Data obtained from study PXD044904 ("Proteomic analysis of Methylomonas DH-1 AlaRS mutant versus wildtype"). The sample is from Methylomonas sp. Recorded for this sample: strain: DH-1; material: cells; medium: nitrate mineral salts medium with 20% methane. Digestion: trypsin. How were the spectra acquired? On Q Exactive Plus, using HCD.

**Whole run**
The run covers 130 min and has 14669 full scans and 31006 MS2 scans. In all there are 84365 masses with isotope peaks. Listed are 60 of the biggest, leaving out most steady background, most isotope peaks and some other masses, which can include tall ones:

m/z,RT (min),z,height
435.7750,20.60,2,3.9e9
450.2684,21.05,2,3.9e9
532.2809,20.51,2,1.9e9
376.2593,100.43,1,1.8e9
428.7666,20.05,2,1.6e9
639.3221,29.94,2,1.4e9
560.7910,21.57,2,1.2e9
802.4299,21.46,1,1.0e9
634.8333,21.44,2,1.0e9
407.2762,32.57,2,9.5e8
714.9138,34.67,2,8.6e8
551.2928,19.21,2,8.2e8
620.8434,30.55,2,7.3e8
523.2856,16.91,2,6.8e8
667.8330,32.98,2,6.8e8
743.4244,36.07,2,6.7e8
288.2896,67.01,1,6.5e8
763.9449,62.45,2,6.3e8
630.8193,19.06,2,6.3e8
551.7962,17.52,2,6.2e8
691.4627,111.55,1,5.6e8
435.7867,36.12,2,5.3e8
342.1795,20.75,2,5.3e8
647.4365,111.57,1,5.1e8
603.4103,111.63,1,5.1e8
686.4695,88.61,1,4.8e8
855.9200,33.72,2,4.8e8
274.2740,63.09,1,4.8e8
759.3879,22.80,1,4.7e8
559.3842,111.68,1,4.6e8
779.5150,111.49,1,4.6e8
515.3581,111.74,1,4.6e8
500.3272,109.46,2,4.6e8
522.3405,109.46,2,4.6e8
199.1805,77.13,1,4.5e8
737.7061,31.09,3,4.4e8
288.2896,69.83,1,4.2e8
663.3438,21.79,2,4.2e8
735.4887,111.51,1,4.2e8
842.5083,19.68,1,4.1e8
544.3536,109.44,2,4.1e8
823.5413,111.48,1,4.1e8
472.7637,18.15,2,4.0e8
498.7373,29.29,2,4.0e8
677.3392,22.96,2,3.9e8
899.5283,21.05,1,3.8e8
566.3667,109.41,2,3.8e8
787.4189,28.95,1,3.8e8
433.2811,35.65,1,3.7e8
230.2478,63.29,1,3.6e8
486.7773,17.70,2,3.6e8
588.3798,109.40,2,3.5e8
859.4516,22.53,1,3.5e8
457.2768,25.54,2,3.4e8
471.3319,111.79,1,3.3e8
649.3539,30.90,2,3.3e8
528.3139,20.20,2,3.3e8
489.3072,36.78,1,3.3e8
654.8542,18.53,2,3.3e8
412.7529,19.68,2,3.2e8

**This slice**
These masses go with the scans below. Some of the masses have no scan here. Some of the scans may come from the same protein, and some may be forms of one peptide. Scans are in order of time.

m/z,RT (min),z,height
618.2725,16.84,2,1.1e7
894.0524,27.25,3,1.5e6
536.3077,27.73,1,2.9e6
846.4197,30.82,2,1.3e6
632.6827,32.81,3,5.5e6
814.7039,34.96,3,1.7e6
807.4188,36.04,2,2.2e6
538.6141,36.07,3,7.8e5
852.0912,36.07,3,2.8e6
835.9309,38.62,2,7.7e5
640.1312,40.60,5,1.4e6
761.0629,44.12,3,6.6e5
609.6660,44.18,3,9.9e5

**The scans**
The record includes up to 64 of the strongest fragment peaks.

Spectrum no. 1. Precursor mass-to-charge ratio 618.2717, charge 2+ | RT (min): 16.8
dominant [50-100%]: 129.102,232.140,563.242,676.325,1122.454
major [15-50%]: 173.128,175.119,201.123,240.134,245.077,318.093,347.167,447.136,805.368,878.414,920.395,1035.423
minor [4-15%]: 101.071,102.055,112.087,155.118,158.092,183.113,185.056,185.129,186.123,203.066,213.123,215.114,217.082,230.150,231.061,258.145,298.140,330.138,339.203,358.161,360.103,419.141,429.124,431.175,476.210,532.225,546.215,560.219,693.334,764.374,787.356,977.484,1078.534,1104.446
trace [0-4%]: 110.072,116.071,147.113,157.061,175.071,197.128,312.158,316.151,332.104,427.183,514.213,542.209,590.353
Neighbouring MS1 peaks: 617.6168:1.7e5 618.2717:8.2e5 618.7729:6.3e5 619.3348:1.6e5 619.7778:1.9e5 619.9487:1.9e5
Fragment assignments:
175.119 → y1+ +R
232.140 → y2+ +G
347.167 → y3+ +D
476.210 → y4+ +E
563.242 → y5+ +S
676.325 → y6+ +I
805.368 → y7+ +E
920.395 → y8+ +D
1035.423 → y9+ +D
1122.454 → y10+ +S
201.123 → b2+ +IS
316.151 → b3+ +D
431.175 → b4+ +D
560.219 → b5+ +E
158.092 → y1-NH3+
215.114 → y2-NH3+
330.138 → y3-NH3+
546.215 → y5-NH3+
787.356 → y7-H2O+
1104.446 → y10-H2O+
183.113 → b2-H2O+
298.140 → b3-H2O+
542.209 → b5-H2O+
173.128 → a2+
532.225 → a5+
175.071 → internal SD-CO
185.056 → internal SD-H2O
203.066 → internal SD
217.082 → internal SE
231.061 → internal DD
245.077 → internal DE
318.093 → internal SDD
358.161 → internal DEI
360.103 → internal DDE
447.136 → internal SDDE
102.055 → imm E
112.087 → imm R-NH3
Peptide matches:
1) ISDDEISEDGR, 99%
From: Formylmethanofuran dehydrogenase subunit A (A1356_06680, A0A291IEY9, Methylomonas koyamae)

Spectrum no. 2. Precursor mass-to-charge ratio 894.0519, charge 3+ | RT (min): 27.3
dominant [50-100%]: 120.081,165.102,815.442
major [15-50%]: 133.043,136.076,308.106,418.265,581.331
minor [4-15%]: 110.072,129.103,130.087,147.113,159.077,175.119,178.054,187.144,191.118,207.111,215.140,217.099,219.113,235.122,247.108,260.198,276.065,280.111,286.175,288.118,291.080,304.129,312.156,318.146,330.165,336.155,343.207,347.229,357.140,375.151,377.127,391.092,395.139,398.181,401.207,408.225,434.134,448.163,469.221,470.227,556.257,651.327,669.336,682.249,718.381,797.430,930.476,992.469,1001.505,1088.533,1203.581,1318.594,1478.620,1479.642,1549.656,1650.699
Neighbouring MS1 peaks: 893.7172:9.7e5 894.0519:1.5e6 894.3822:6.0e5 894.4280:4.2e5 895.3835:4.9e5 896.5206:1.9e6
Fragment assignments:
147.113 → y1+ +K
260.198 → y2+ +L
347.229 → y3+ +S
418.265 → y4+ +A
581.331 → y5+ +Y
718.381 → y6+ +H
815.442 → y7+ +P
408.225 → y7++
930.476 → y8+ +D
1001.505 → y9+ +A
1088.533 → y10+ +S
1203.581 → y11+ +D
1318.594 → y12+ +D
1478.620 → y13+ +C[+57.0215]
1549.656 → y14+ +A
1650.699 → y15+ +T
308.106 → b2+ +FC[+57.0215]
395.139 → b3+ +S
682.249 → b6+ +ADT
129.103 → y1-H2O+
130.087 → y1-NH3+
797.430 → y7-H2O+
377.127 → b3-H2O+
448.163 → b4-H2O+
280.111 → a2+
159.077 → internal SA
187.144 → internal TI-CO
215.140 → internal TI
276.065 → internal C[+57.0215]D
286.175 → internal TIA
288.118 → internal ADT
312.156 → internal DTI-H2O
318.146 → internal AYT-H2O
330.165 → internal DTI
336.155 → internal AYT
375.151 → internal SADT
391.092 → internal C[+57.0215]DD
398.181 → internal PHY
434.134 → internal C[+57.0215]SAD
469.221 → internal PHYA
669.336 → internal PHYASL
110.072 → imm H
120.081 → imm F
133.043 → imm C(cam)
136.076 → imm Y
Peptide matches:
1) FC[+57.0215]SADTIAYTAC[+57.0215]DDSADPHYASLK as its M+1 isotope, 99%
From: Agmatine deiminase (A1356_13340, A0AA91DBS3, Methylomonas koyamae)

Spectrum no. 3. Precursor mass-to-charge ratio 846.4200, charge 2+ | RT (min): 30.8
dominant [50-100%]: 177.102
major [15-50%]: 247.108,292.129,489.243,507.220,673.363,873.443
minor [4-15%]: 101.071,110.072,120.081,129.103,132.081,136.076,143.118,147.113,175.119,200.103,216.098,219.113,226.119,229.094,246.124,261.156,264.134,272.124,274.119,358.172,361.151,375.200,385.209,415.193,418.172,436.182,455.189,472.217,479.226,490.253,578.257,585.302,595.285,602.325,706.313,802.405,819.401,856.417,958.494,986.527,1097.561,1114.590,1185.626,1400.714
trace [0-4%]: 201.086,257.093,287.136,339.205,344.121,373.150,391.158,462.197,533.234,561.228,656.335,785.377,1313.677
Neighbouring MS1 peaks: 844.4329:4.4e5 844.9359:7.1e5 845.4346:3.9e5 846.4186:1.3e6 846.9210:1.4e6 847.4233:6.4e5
Fragment assignments:
147.113 → y1+ +K
261.156 → y2+ +N
375.200 → y3+ +N
489.243 → y4+ +N
602.325 → y5+ +I
673.363 → y6+ +A
802.405 → y7+ +E
873.443 → y8+ +A
986.527 → y9+ +I
1114.590 → y10+ +Q
1185.626 → y11+ +A
1313.677 → y13+ +GA
1400.714 → y14+ +S
292.129 → b2+ +[+57.0215]-FS
436.182 → b4+ +SG
507.220 → b5+ +A
578.257 → b6+ +A
706.313 → b7+ +Q
819.401 → b8+ +I
129.103 → y1-H2O+
358.172 → y3-NH3+
472.217 → y4-NH3+
585.302 → y5-NH3+
656.335 → y6-NH3+
785.377 → y7-NH3+
856.417 → y8-NH3+
1097.561 → y10-NH3+
274.119 → b2-H2O+
361.151 → b3-H2O+
418.172 → b4-H2O+
177.102 → a1+
264.134 → a2+
479.226 → a5+
200.103 → internal AQ
201.086 → internal AE
216.098 → internal SGA
229.094 → internal NN
272.124 → internal AEA
287.136 → internal SGAA
385.209 → internal IAEA
101.071 → imm Q
120.081 → imm F
Peptide matches:
1) [+57.0215]-FSSGAAQIAEAINNNK, 70%
From: Formylmethanofuran dehydrogenase subunit A (A1356_06680, A0A291IEY9, Methylomonas koyamae), if the peptide is right

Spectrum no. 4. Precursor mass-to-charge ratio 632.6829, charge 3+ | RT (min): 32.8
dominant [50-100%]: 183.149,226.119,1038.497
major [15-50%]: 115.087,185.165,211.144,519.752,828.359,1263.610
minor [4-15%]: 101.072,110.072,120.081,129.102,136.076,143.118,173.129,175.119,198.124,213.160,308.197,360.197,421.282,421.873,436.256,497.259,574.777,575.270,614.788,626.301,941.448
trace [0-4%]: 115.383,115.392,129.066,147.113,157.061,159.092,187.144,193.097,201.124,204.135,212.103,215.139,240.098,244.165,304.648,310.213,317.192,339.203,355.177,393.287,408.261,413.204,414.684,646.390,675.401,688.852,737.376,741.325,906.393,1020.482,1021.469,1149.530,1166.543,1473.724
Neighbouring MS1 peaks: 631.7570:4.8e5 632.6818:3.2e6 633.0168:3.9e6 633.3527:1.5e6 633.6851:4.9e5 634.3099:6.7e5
Fragment assignments:
175.119 → y1+ +R
360.197 → y3+ +GQ
497.259 → y4+ +H
626.301 → y5+ +E
741.325 → y6+ +D
828.359 → y7+ +S
414.684 → y7++
941.448 → y8+ +I
1038.497 → y9+ +P
519.752 → y9++
1263.610 → y11+ +PQ
688.852 → y12++ +L
737.376 → y13++ +P
213.160 → b2+ +LV
310.213 → b3+ +P
304.648 → y5-H2O++
1020.482 → y9-H2O+
1021.469 → y9-NH3+
1149.530 → y10-NH3+
574.777 → y10-H2O++
575.270 → y10-NH3++
185.165 → a2+
173.129 → internal IS-CO
183.149 → internal PL-CO
198.124 → internal PQ-CO
201.124 → internal IS
211.144 → internal PL
226.119 → internal PQ
308.197 → internal PLP
339.203 → internal LPQ
413.204 → internal PISD
421.282 → internal PLPL
436.256 → internal PLPQ
646.390 → internal PLPLPQ
101.072 → imm Q
110.072 → imm H
Peptide matches:
1) LVPLPLPQPISDEHGQR, 99%
From: Agmatine deiminase (A1356_13340, A0AA91DBS3, Methylomonas koyamae)

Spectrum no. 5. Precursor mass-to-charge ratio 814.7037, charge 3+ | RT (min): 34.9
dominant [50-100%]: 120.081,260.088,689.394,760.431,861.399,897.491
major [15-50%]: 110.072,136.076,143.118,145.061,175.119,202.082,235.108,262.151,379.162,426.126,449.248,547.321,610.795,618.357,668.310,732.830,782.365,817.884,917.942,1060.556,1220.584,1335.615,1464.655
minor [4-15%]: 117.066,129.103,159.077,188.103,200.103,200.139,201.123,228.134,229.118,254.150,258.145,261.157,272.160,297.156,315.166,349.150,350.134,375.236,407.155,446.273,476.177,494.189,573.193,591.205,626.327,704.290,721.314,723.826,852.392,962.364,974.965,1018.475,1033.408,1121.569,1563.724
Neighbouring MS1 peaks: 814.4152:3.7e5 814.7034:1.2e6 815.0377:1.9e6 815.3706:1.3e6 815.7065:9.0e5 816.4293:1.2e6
Fragment assignments:
175.119 → y1+ +R
262.151 → y2+ +S
375.236 → y3+ +I
446.273 → y4+ +A
547.321 → y5+ +T
618.357 → y6+ +A
689.394 → y7+ +A
760.431 → y8+ +A
897.491 → y9+ +H
449.248 → y9++
1060.556 → y10+ +Y
1220.584 → y11+ +C[+57.0215]
610.795 → y11++
1335.615 → y12+ +D
668.310 → y12++
1464.655 → y13+ +E
732.830 → y13++
1563.724 → y14+ +V
782.365 → y14++
817.884 → y15++ +A
861.399 → y16++ +S
917.942 → y17++ +L
974.965 → y18++ +N
1018.475 → y19++ +S
145.061 → b2+ +SG
260.088 → b3+ +D
407.155 → b4+ +F
494.189 → b5+ +S
721.314 → b7+ +NL
723.826 → y13-H2O++
852.392 → y16-H2O++
476.177 → b5-H2O+
591.205 → b6-NH3+
704.290 → b7-NH3+
117.066 → a2+
379.162 → a4+
159.077 → internal SA
200.139 → internal NL-CO
201.123 → internal LS
202.082 → internal SN
228.134 → internal NL
229.118 → internal VE
235.108 → internal FS
254.150 → internal LSA-H2O
258.145 → internal SAV
272.160 → internal LSA
297.156 → internal SNL-H2O
315.166 → internal SNL
349.150 → internal FSN
350.134 → internal DFS
110.072 → imm H
120.081 → imm F
136.076 → imm Y
Peptide matches:
1) SGDFSNLSAVEDC[+57.0215]YHAAATAISR, 99%
From: Agmatine deiminase (A1356_13340, A0AA91DBS3, Methylomonas koyamae)

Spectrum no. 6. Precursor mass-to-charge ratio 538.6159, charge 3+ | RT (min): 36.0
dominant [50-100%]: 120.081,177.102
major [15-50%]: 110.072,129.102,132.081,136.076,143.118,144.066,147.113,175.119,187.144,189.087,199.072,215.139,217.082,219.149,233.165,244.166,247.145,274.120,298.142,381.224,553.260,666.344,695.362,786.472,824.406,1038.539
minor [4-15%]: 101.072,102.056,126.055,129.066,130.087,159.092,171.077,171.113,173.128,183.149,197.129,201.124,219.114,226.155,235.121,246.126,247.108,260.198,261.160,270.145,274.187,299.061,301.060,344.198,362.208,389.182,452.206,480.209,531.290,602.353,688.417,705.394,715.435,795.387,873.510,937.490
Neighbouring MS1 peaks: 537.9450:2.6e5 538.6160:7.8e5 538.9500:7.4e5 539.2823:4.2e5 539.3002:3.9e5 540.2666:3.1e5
Fragment assignments:
147.113 → y1+ +K
244.166 → y2+ +P
381.224 → y3+ +H
695.362 → y5+ +WQ
824.406 → y6+ +E
937.490 → y7+ +L
1038.539 → y8+ +T
217.082 → b2+ +DT
129.102 → y1-H2O+
130.087 → y1-NH3+
226.155 → y2-H2O+
199.072 → b2-H2O+
298.142 → b3-H2O+
189.087 → a2+
344.198 → internal FLT-H2O
362.208 → internal FLT
452.206 → internal WQH
101.072 → imm Q
102.056 → imm E
110.072 → imm H
120.081 → imm F
159.092 → imm W
Peptide matches:
1) DTVFLTLEWQHPK, 99%
From: Agmatine deiminase (A1356_13340, A0AA91DBS3, Methylomonas koyamae)

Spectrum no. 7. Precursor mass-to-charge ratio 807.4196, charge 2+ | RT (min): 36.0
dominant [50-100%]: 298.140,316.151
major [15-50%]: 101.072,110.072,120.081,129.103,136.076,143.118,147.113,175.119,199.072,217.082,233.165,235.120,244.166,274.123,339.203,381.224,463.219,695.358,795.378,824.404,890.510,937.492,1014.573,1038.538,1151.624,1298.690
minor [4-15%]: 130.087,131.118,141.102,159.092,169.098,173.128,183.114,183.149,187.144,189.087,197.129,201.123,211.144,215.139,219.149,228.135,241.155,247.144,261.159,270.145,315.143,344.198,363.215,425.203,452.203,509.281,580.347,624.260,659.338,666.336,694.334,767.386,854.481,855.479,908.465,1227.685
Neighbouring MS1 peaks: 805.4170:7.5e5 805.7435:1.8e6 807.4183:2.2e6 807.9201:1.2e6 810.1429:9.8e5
The same neutral mass as scan 6, in a different charge state and at about the same time. The peaks in common include scan 6's b2+, y1+, y2+, y3+, y5+, y6+, y7+ and y8+.
Fragment assignments:
147.113 → y1+ +K
244.166 → y2+ +P
381.224 → y3+ +H
509.281 → y4+ +Q
695.358 → y5+ +W
824.404 → y6+ +E
937.492 → y7+ +L
1038.538 → y8+ +T
1151.624 → y9+ +L
1298.690 → y10+ +F
217.082 → b2+ +DT
316.151 → b3+ +V
463.219 → b4+ +F
129.103 → y1-H2O+
130.087 → y1-NH3+
363.215 → y3-H2O+
199.072 → b2-H2O+
298.140 → b3-H2O+
659.338 → b6-H2O+
189.087 → a2+
173.128 → internal TV-CO
183.114 → internal TV-H2O
187.144 → internal LT-CO
197.129 → internal LT-H2O
201.123 → internal TV
215.139 → internal LT
219.149 → internal VF-CO
233.165 → internal FL-CO
235.120 → internal HP
247.144 → internal VF
261.159 → internal FL
315.143 → internal WQ
452.203 → internal WQH
101.072 → imm Q
110.072 → imm H
120.081 → imm F
159.092 → imm W
Peptide matches:
1) DTVFLTLEWQHPK, 99%
From: Agmatine deiminase (A1356_13340, A0AA91DBS3, Methylomonas koyamae)

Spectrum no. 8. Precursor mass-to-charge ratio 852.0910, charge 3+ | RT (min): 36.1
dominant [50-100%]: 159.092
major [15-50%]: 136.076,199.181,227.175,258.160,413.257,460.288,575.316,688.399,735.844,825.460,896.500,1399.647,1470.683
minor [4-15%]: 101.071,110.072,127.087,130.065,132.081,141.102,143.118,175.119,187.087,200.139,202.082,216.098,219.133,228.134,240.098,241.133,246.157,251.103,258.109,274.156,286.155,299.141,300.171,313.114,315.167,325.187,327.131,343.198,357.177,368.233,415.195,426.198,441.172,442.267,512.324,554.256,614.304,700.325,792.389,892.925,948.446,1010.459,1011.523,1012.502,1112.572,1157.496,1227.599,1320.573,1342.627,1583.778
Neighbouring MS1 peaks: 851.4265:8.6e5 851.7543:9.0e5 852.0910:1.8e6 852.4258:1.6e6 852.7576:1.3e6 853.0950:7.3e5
Fragment assignments:
175.119 → y1+ +R
246.157 → y2+ +A
460.288 → y4+ +TL
575.316 → y5+ +D
688.399 → y6+ +I
825.460 → y7+ +H
896.500 → y8+ +A
1011.523 → y9+ +D
1112.572 → y10+ +T
1227.599 → y11+ +D
614.304 → y11++
1342.627 → y12+ +D
1399.647 → y13+ +G
700.325 → y13++
1470.683 → y14+ +A
735.844 → y14++
1583.778 → y15+ +L
792.389 → y15++
892.925 → y17++ +SN
227.175 → b2+ +IL
413.257 → b3+ +W
512.324 → b4+ +V
948.446 → y18-NH3++
199.181 → a2+
200.139 → internal NL-CO
202.082 → internal SN
216.098 → internal QS
228.134 → internal NL
240.098 → internal EQ-H2O
258.109 → internal EQ
258.160 → internal WV-CO
286.155 → internal WV
300.171 → internal LW
315.167 → internal SNL
357.177 → internal VEQ
415.195 → internal WVE
101.071 → imm Q
110.072 → imm H
159.092 → imm W
Peptide matches:
1) ILWVEQSNLAGDDTDAHIDTLAR as its M+1 isotope, 99%
From: Agmatine deiminase (A1356_13340, A0AA91DBS3, Methylomonas koyamae)

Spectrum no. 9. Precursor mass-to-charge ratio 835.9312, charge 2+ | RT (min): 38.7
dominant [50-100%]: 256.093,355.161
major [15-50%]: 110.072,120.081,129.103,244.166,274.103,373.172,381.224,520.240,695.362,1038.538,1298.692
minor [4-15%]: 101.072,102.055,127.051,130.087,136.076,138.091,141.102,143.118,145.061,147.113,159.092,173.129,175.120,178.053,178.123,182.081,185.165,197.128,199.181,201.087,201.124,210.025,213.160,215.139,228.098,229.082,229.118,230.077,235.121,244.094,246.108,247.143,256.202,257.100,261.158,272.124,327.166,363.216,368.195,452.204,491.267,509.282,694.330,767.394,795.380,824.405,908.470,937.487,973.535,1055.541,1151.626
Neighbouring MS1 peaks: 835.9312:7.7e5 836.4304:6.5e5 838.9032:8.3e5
Against scan 6, the neutral mass is about 57.02 Da heavier. The peaks in common include that scan's y1+, y2+, y3+, y5+, y6+, y7+ and y8+. Shifted by that mass: that scan's b2+ to 274.103.
Fragment assignments:
147.113 → y1+ +K
244.166 → y2+ +P
381.224 → y3+ +H
509.282 → y4+ +Q
695.362 → y5+ +W
824.405 → y6+ +E
937.487 → y7+ +L
1038.538 → y8+ +T
1151.626 → y9+ +L
1298.692 → y10+ +F
274.103 → b2+ +[+57.0215]-DT
373.172 → b3+ +V
520.240 → b4+ +F
129.103 → y1-H2O+
130.087 → y1-NH3+
363.216 → y3-H2O+
256.093 → b2-H2O+
355.161 → b3-H2O+
145.061 → a1+
246.108 → a2+
173.129 → internal TV-CO
197.128 → internal LT-H2O
201.124 → internal TV
215.139 → internal LT
235.121 → internal HP
247.143 → internal VF
261.158 → internal FL
452.204 → internal WQH
101.072 → imm Q
102.055 → imm E
110.072 → imm H
120.081 → imm F
159.092 → imm W
Peptide matches:
1) [+57.0215]-DTVFLTLEWQHPK, 70%
From: Agmatine deiminase (A1356_13340, A0AA91DBS3, Methylomonas koyamae), if the peptide is right

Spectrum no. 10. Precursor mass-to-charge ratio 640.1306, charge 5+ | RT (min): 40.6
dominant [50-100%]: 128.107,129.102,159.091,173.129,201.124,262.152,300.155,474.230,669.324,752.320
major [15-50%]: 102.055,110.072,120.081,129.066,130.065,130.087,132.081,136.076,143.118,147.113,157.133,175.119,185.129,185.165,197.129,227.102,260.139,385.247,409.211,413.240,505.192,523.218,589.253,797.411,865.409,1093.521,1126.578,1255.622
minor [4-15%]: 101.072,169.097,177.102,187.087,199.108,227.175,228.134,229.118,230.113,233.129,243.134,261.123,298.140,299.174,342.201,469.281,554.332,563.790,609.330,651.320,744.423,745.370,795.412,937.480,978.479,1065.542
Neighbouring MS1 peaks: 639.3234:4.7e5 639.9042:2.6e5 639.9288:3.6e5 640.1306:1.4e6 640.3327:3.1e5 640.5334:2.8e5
Fragment assignments:
147.113 → y1+ +K
409.211 → y3+ +FD
669.324 → y5+ +PY
1126.578 → y9+
563.790 → y9++
1255.622 → y10+ +E
201.124 → b2+ +VT
129.102 → y1-H2O+
130.087 → y1-NH3+
651.320 → y5-H2O+
173.129 → a2+
505.192 → internal PEYD
523.218 → internal PYFD
102.055 → imm E
110.072 → imm H
120.081 → imm F
136.076 → imm Y
159.091 → imm W
Peptide matches:
1) VTWGTTHIVKPEYDLSIESELKPYFDK as its M+1 isotope, 90%
From: Formylmethanofuran dehydrogenase subunit A (A1356_06680, A0A291IEY9, Methylomonas koyamae)

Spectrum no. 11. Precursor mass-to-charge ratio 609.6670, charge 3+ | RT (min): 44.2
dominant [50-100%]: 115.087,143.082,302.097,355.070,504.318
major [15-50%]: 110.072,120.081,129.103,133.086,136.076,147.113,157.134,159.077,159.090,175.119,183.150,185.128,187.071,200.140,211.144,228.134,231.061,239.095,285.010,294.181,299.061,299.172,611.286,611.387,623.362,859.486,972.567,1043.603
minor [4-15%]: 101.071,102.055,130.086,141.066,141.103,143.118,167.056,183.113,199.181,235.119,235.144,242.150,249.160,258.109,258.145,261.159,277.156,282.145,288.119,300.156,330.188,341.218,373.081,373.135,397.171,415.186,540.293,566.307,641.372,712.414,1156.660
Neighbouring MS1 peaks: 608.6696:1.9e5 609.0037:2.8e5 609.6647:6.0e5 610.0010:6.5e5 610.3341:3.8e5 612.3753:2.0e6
Fragment assignments:
147.113 → y1+ +K
294.181 → y2+ +F
504.318 → y4+ +PI
641.372 → y5+ +H
712.414 → y6+ +A
859.486 → y7+ +F
972.567 → y8+ +L
1043.603 → y9+ +A
143.082 → b2+ +AA
258.109 → b3+ +D
373.135 → b4+ +D
129.103 → y1-H2O+
130.086 → y1-NH3+
277.156 → y2-NH3+
115.087 → a2+
299.172 → internal ALN
300.156 → internal DAL
302.097 → internal ADD
341.218 → internal LNL
110.072 → imm H
120.081 → imm F
Peptide matches:
1) AADDALNLALFAHPIFK, 99%
From: Agmatine deiminase (A1356_13340, A0AA91DBS3, Methylomonas koyamae)

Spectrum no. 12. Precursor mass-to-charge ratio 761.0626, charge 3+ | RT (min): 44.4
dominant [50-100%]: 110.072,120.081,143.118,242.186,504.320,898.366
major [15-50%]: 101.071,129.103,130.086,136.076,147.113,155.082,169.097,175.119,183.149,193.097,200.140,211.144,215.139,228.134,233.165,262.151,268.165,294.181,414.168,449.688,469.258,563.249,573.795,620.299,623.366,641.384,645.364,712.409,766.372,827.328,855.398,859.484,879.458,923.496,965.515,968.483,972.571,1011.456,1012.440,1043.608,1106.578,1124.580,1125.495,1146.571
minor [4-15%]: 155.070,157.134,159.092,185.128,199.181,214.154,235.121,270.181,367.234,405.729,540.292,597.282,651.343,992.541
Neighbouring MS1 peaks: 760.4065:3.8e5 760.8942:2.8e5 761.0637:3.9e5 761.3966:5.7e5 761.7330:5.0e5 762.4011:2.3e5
Fragment assignments:
147.113 → y1+ +K
294.181 → y2+ +F
504.320 → y4+ +PI
641.384 → y5+ +H
712.409 → y6+ +A
859.484 → y7+ +F
972.571 → y8+ +L
1043.608 → y9+ +A
597.282 → b5+
827.328 → b7+ +DD
414.168 → b7++
898.366 → b8+ +A
449.688 → b8++
1011.456 → b9+ +L
1125.495 → b10+ +N
563.249 → b10++
129.103 → y1-H2O+
130.086 → y1-NH3+
157.134 → internal AL-CO
183.149 → internal PI-CO
185.128 → internal AL
200.140 → internal LN-CO
211.144 → internal PI
228.134 → internal LN
235.121 → internal HP
469.258 → internal LFAH
110.072 → imm H
120.081 → imm F
136.076 → imm Y
Peptide matches:
1) YPH[+57.0215]AADDALNLALFAHPIFK, 45%
2) [+57.0215]-YPHAADDALNLALFAHPIFK, 15%
The doubt is over which residue is modified.
From: Agmatine deiminase (A1356_13340, A0AA91DBS3, Methylomonas koyamae), if the peptide is right

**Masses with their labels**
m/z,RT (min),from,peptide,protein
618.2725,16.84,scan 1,ISDDEISEDGR,Formylmethanofuran dehydrogenase subunit A (A0A291IEY9)
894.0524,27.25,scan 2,FC[+57.0215]SADTIAYTAC[+57.0215]DDSADPHYASLK as its M+1 isotope,Agmatine deiminase (A0AA91DBS3)
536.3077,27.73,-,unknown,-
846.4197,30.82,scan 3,[+57.0215]-FSSGAAQIAEAINNNK (uncertain),"Formylmethanofuran dehydrogenase subunit A (A0A291IEY9), if the peptide is right"
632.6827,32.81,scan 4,LVPLPLPQPISDEHGQR,Agmatine deiminase (A0AA91DBS3)
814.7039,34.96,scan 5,SGDFSNLSAVEDC[+57.0215]YHAAATAISR,Agmatine deiminase (A0AA91DBS3)
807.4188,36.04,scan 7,DTVFLTLEWQHPK,Agmatine deiminase (A0AA91DBS3)
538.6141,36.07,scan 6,DTVFLTLEWQHPK,Agmatine deiminase (A0AA91DBS3)
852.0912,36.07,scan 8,ILWVEQSNLAGDDTDAHIDTLAR as its M+1 isotope,Agmatine deiminase (A0AA91DBS3)
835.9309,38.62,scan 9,[+57.0215]-DTVFLTLEWQHPK (uncertain),"Agmatine deiminase (A0AA91DBS3), if the peptide is right"
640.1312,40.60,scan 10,VTWGTTHIVKPEYDLSIESELKPYFDK as its M+1 isotope,Formylmethanofuran dehydrogenase subunit A (A0A291IEY9)
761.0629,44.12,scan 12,YPH[+57.0215]AADDALNLALFAHPIFK (only a guess),"Agmatine deiminase (A0AA91DBS3), if the peptide is right"
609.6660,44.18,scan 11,AADDALNLALFAHPIFK,Agmatine deiminase (A0AA91DBS3)

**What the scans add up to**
- Scans 1 and 10: 2 peptides of Formylmethanofuran dehydrogenase subunit A (A1356_06680, A0A291IEY9, Methylomonas koyamae). These scans cover residues 495-521 and 532-542 of its 554 residues. Scan 3 may belong here too.
- Scans 2, 4, 5, 6, 7, 8 and 11: 6 peptides of Agmatine deiminase (A1356_13340, A0AA91DBS3, Methylomonas koyamae). These scans cover residues 22-44, 85-97, 117-133, 191-237 and 256-272 of its 343 residues. Scans 9 and 12 may belong here too.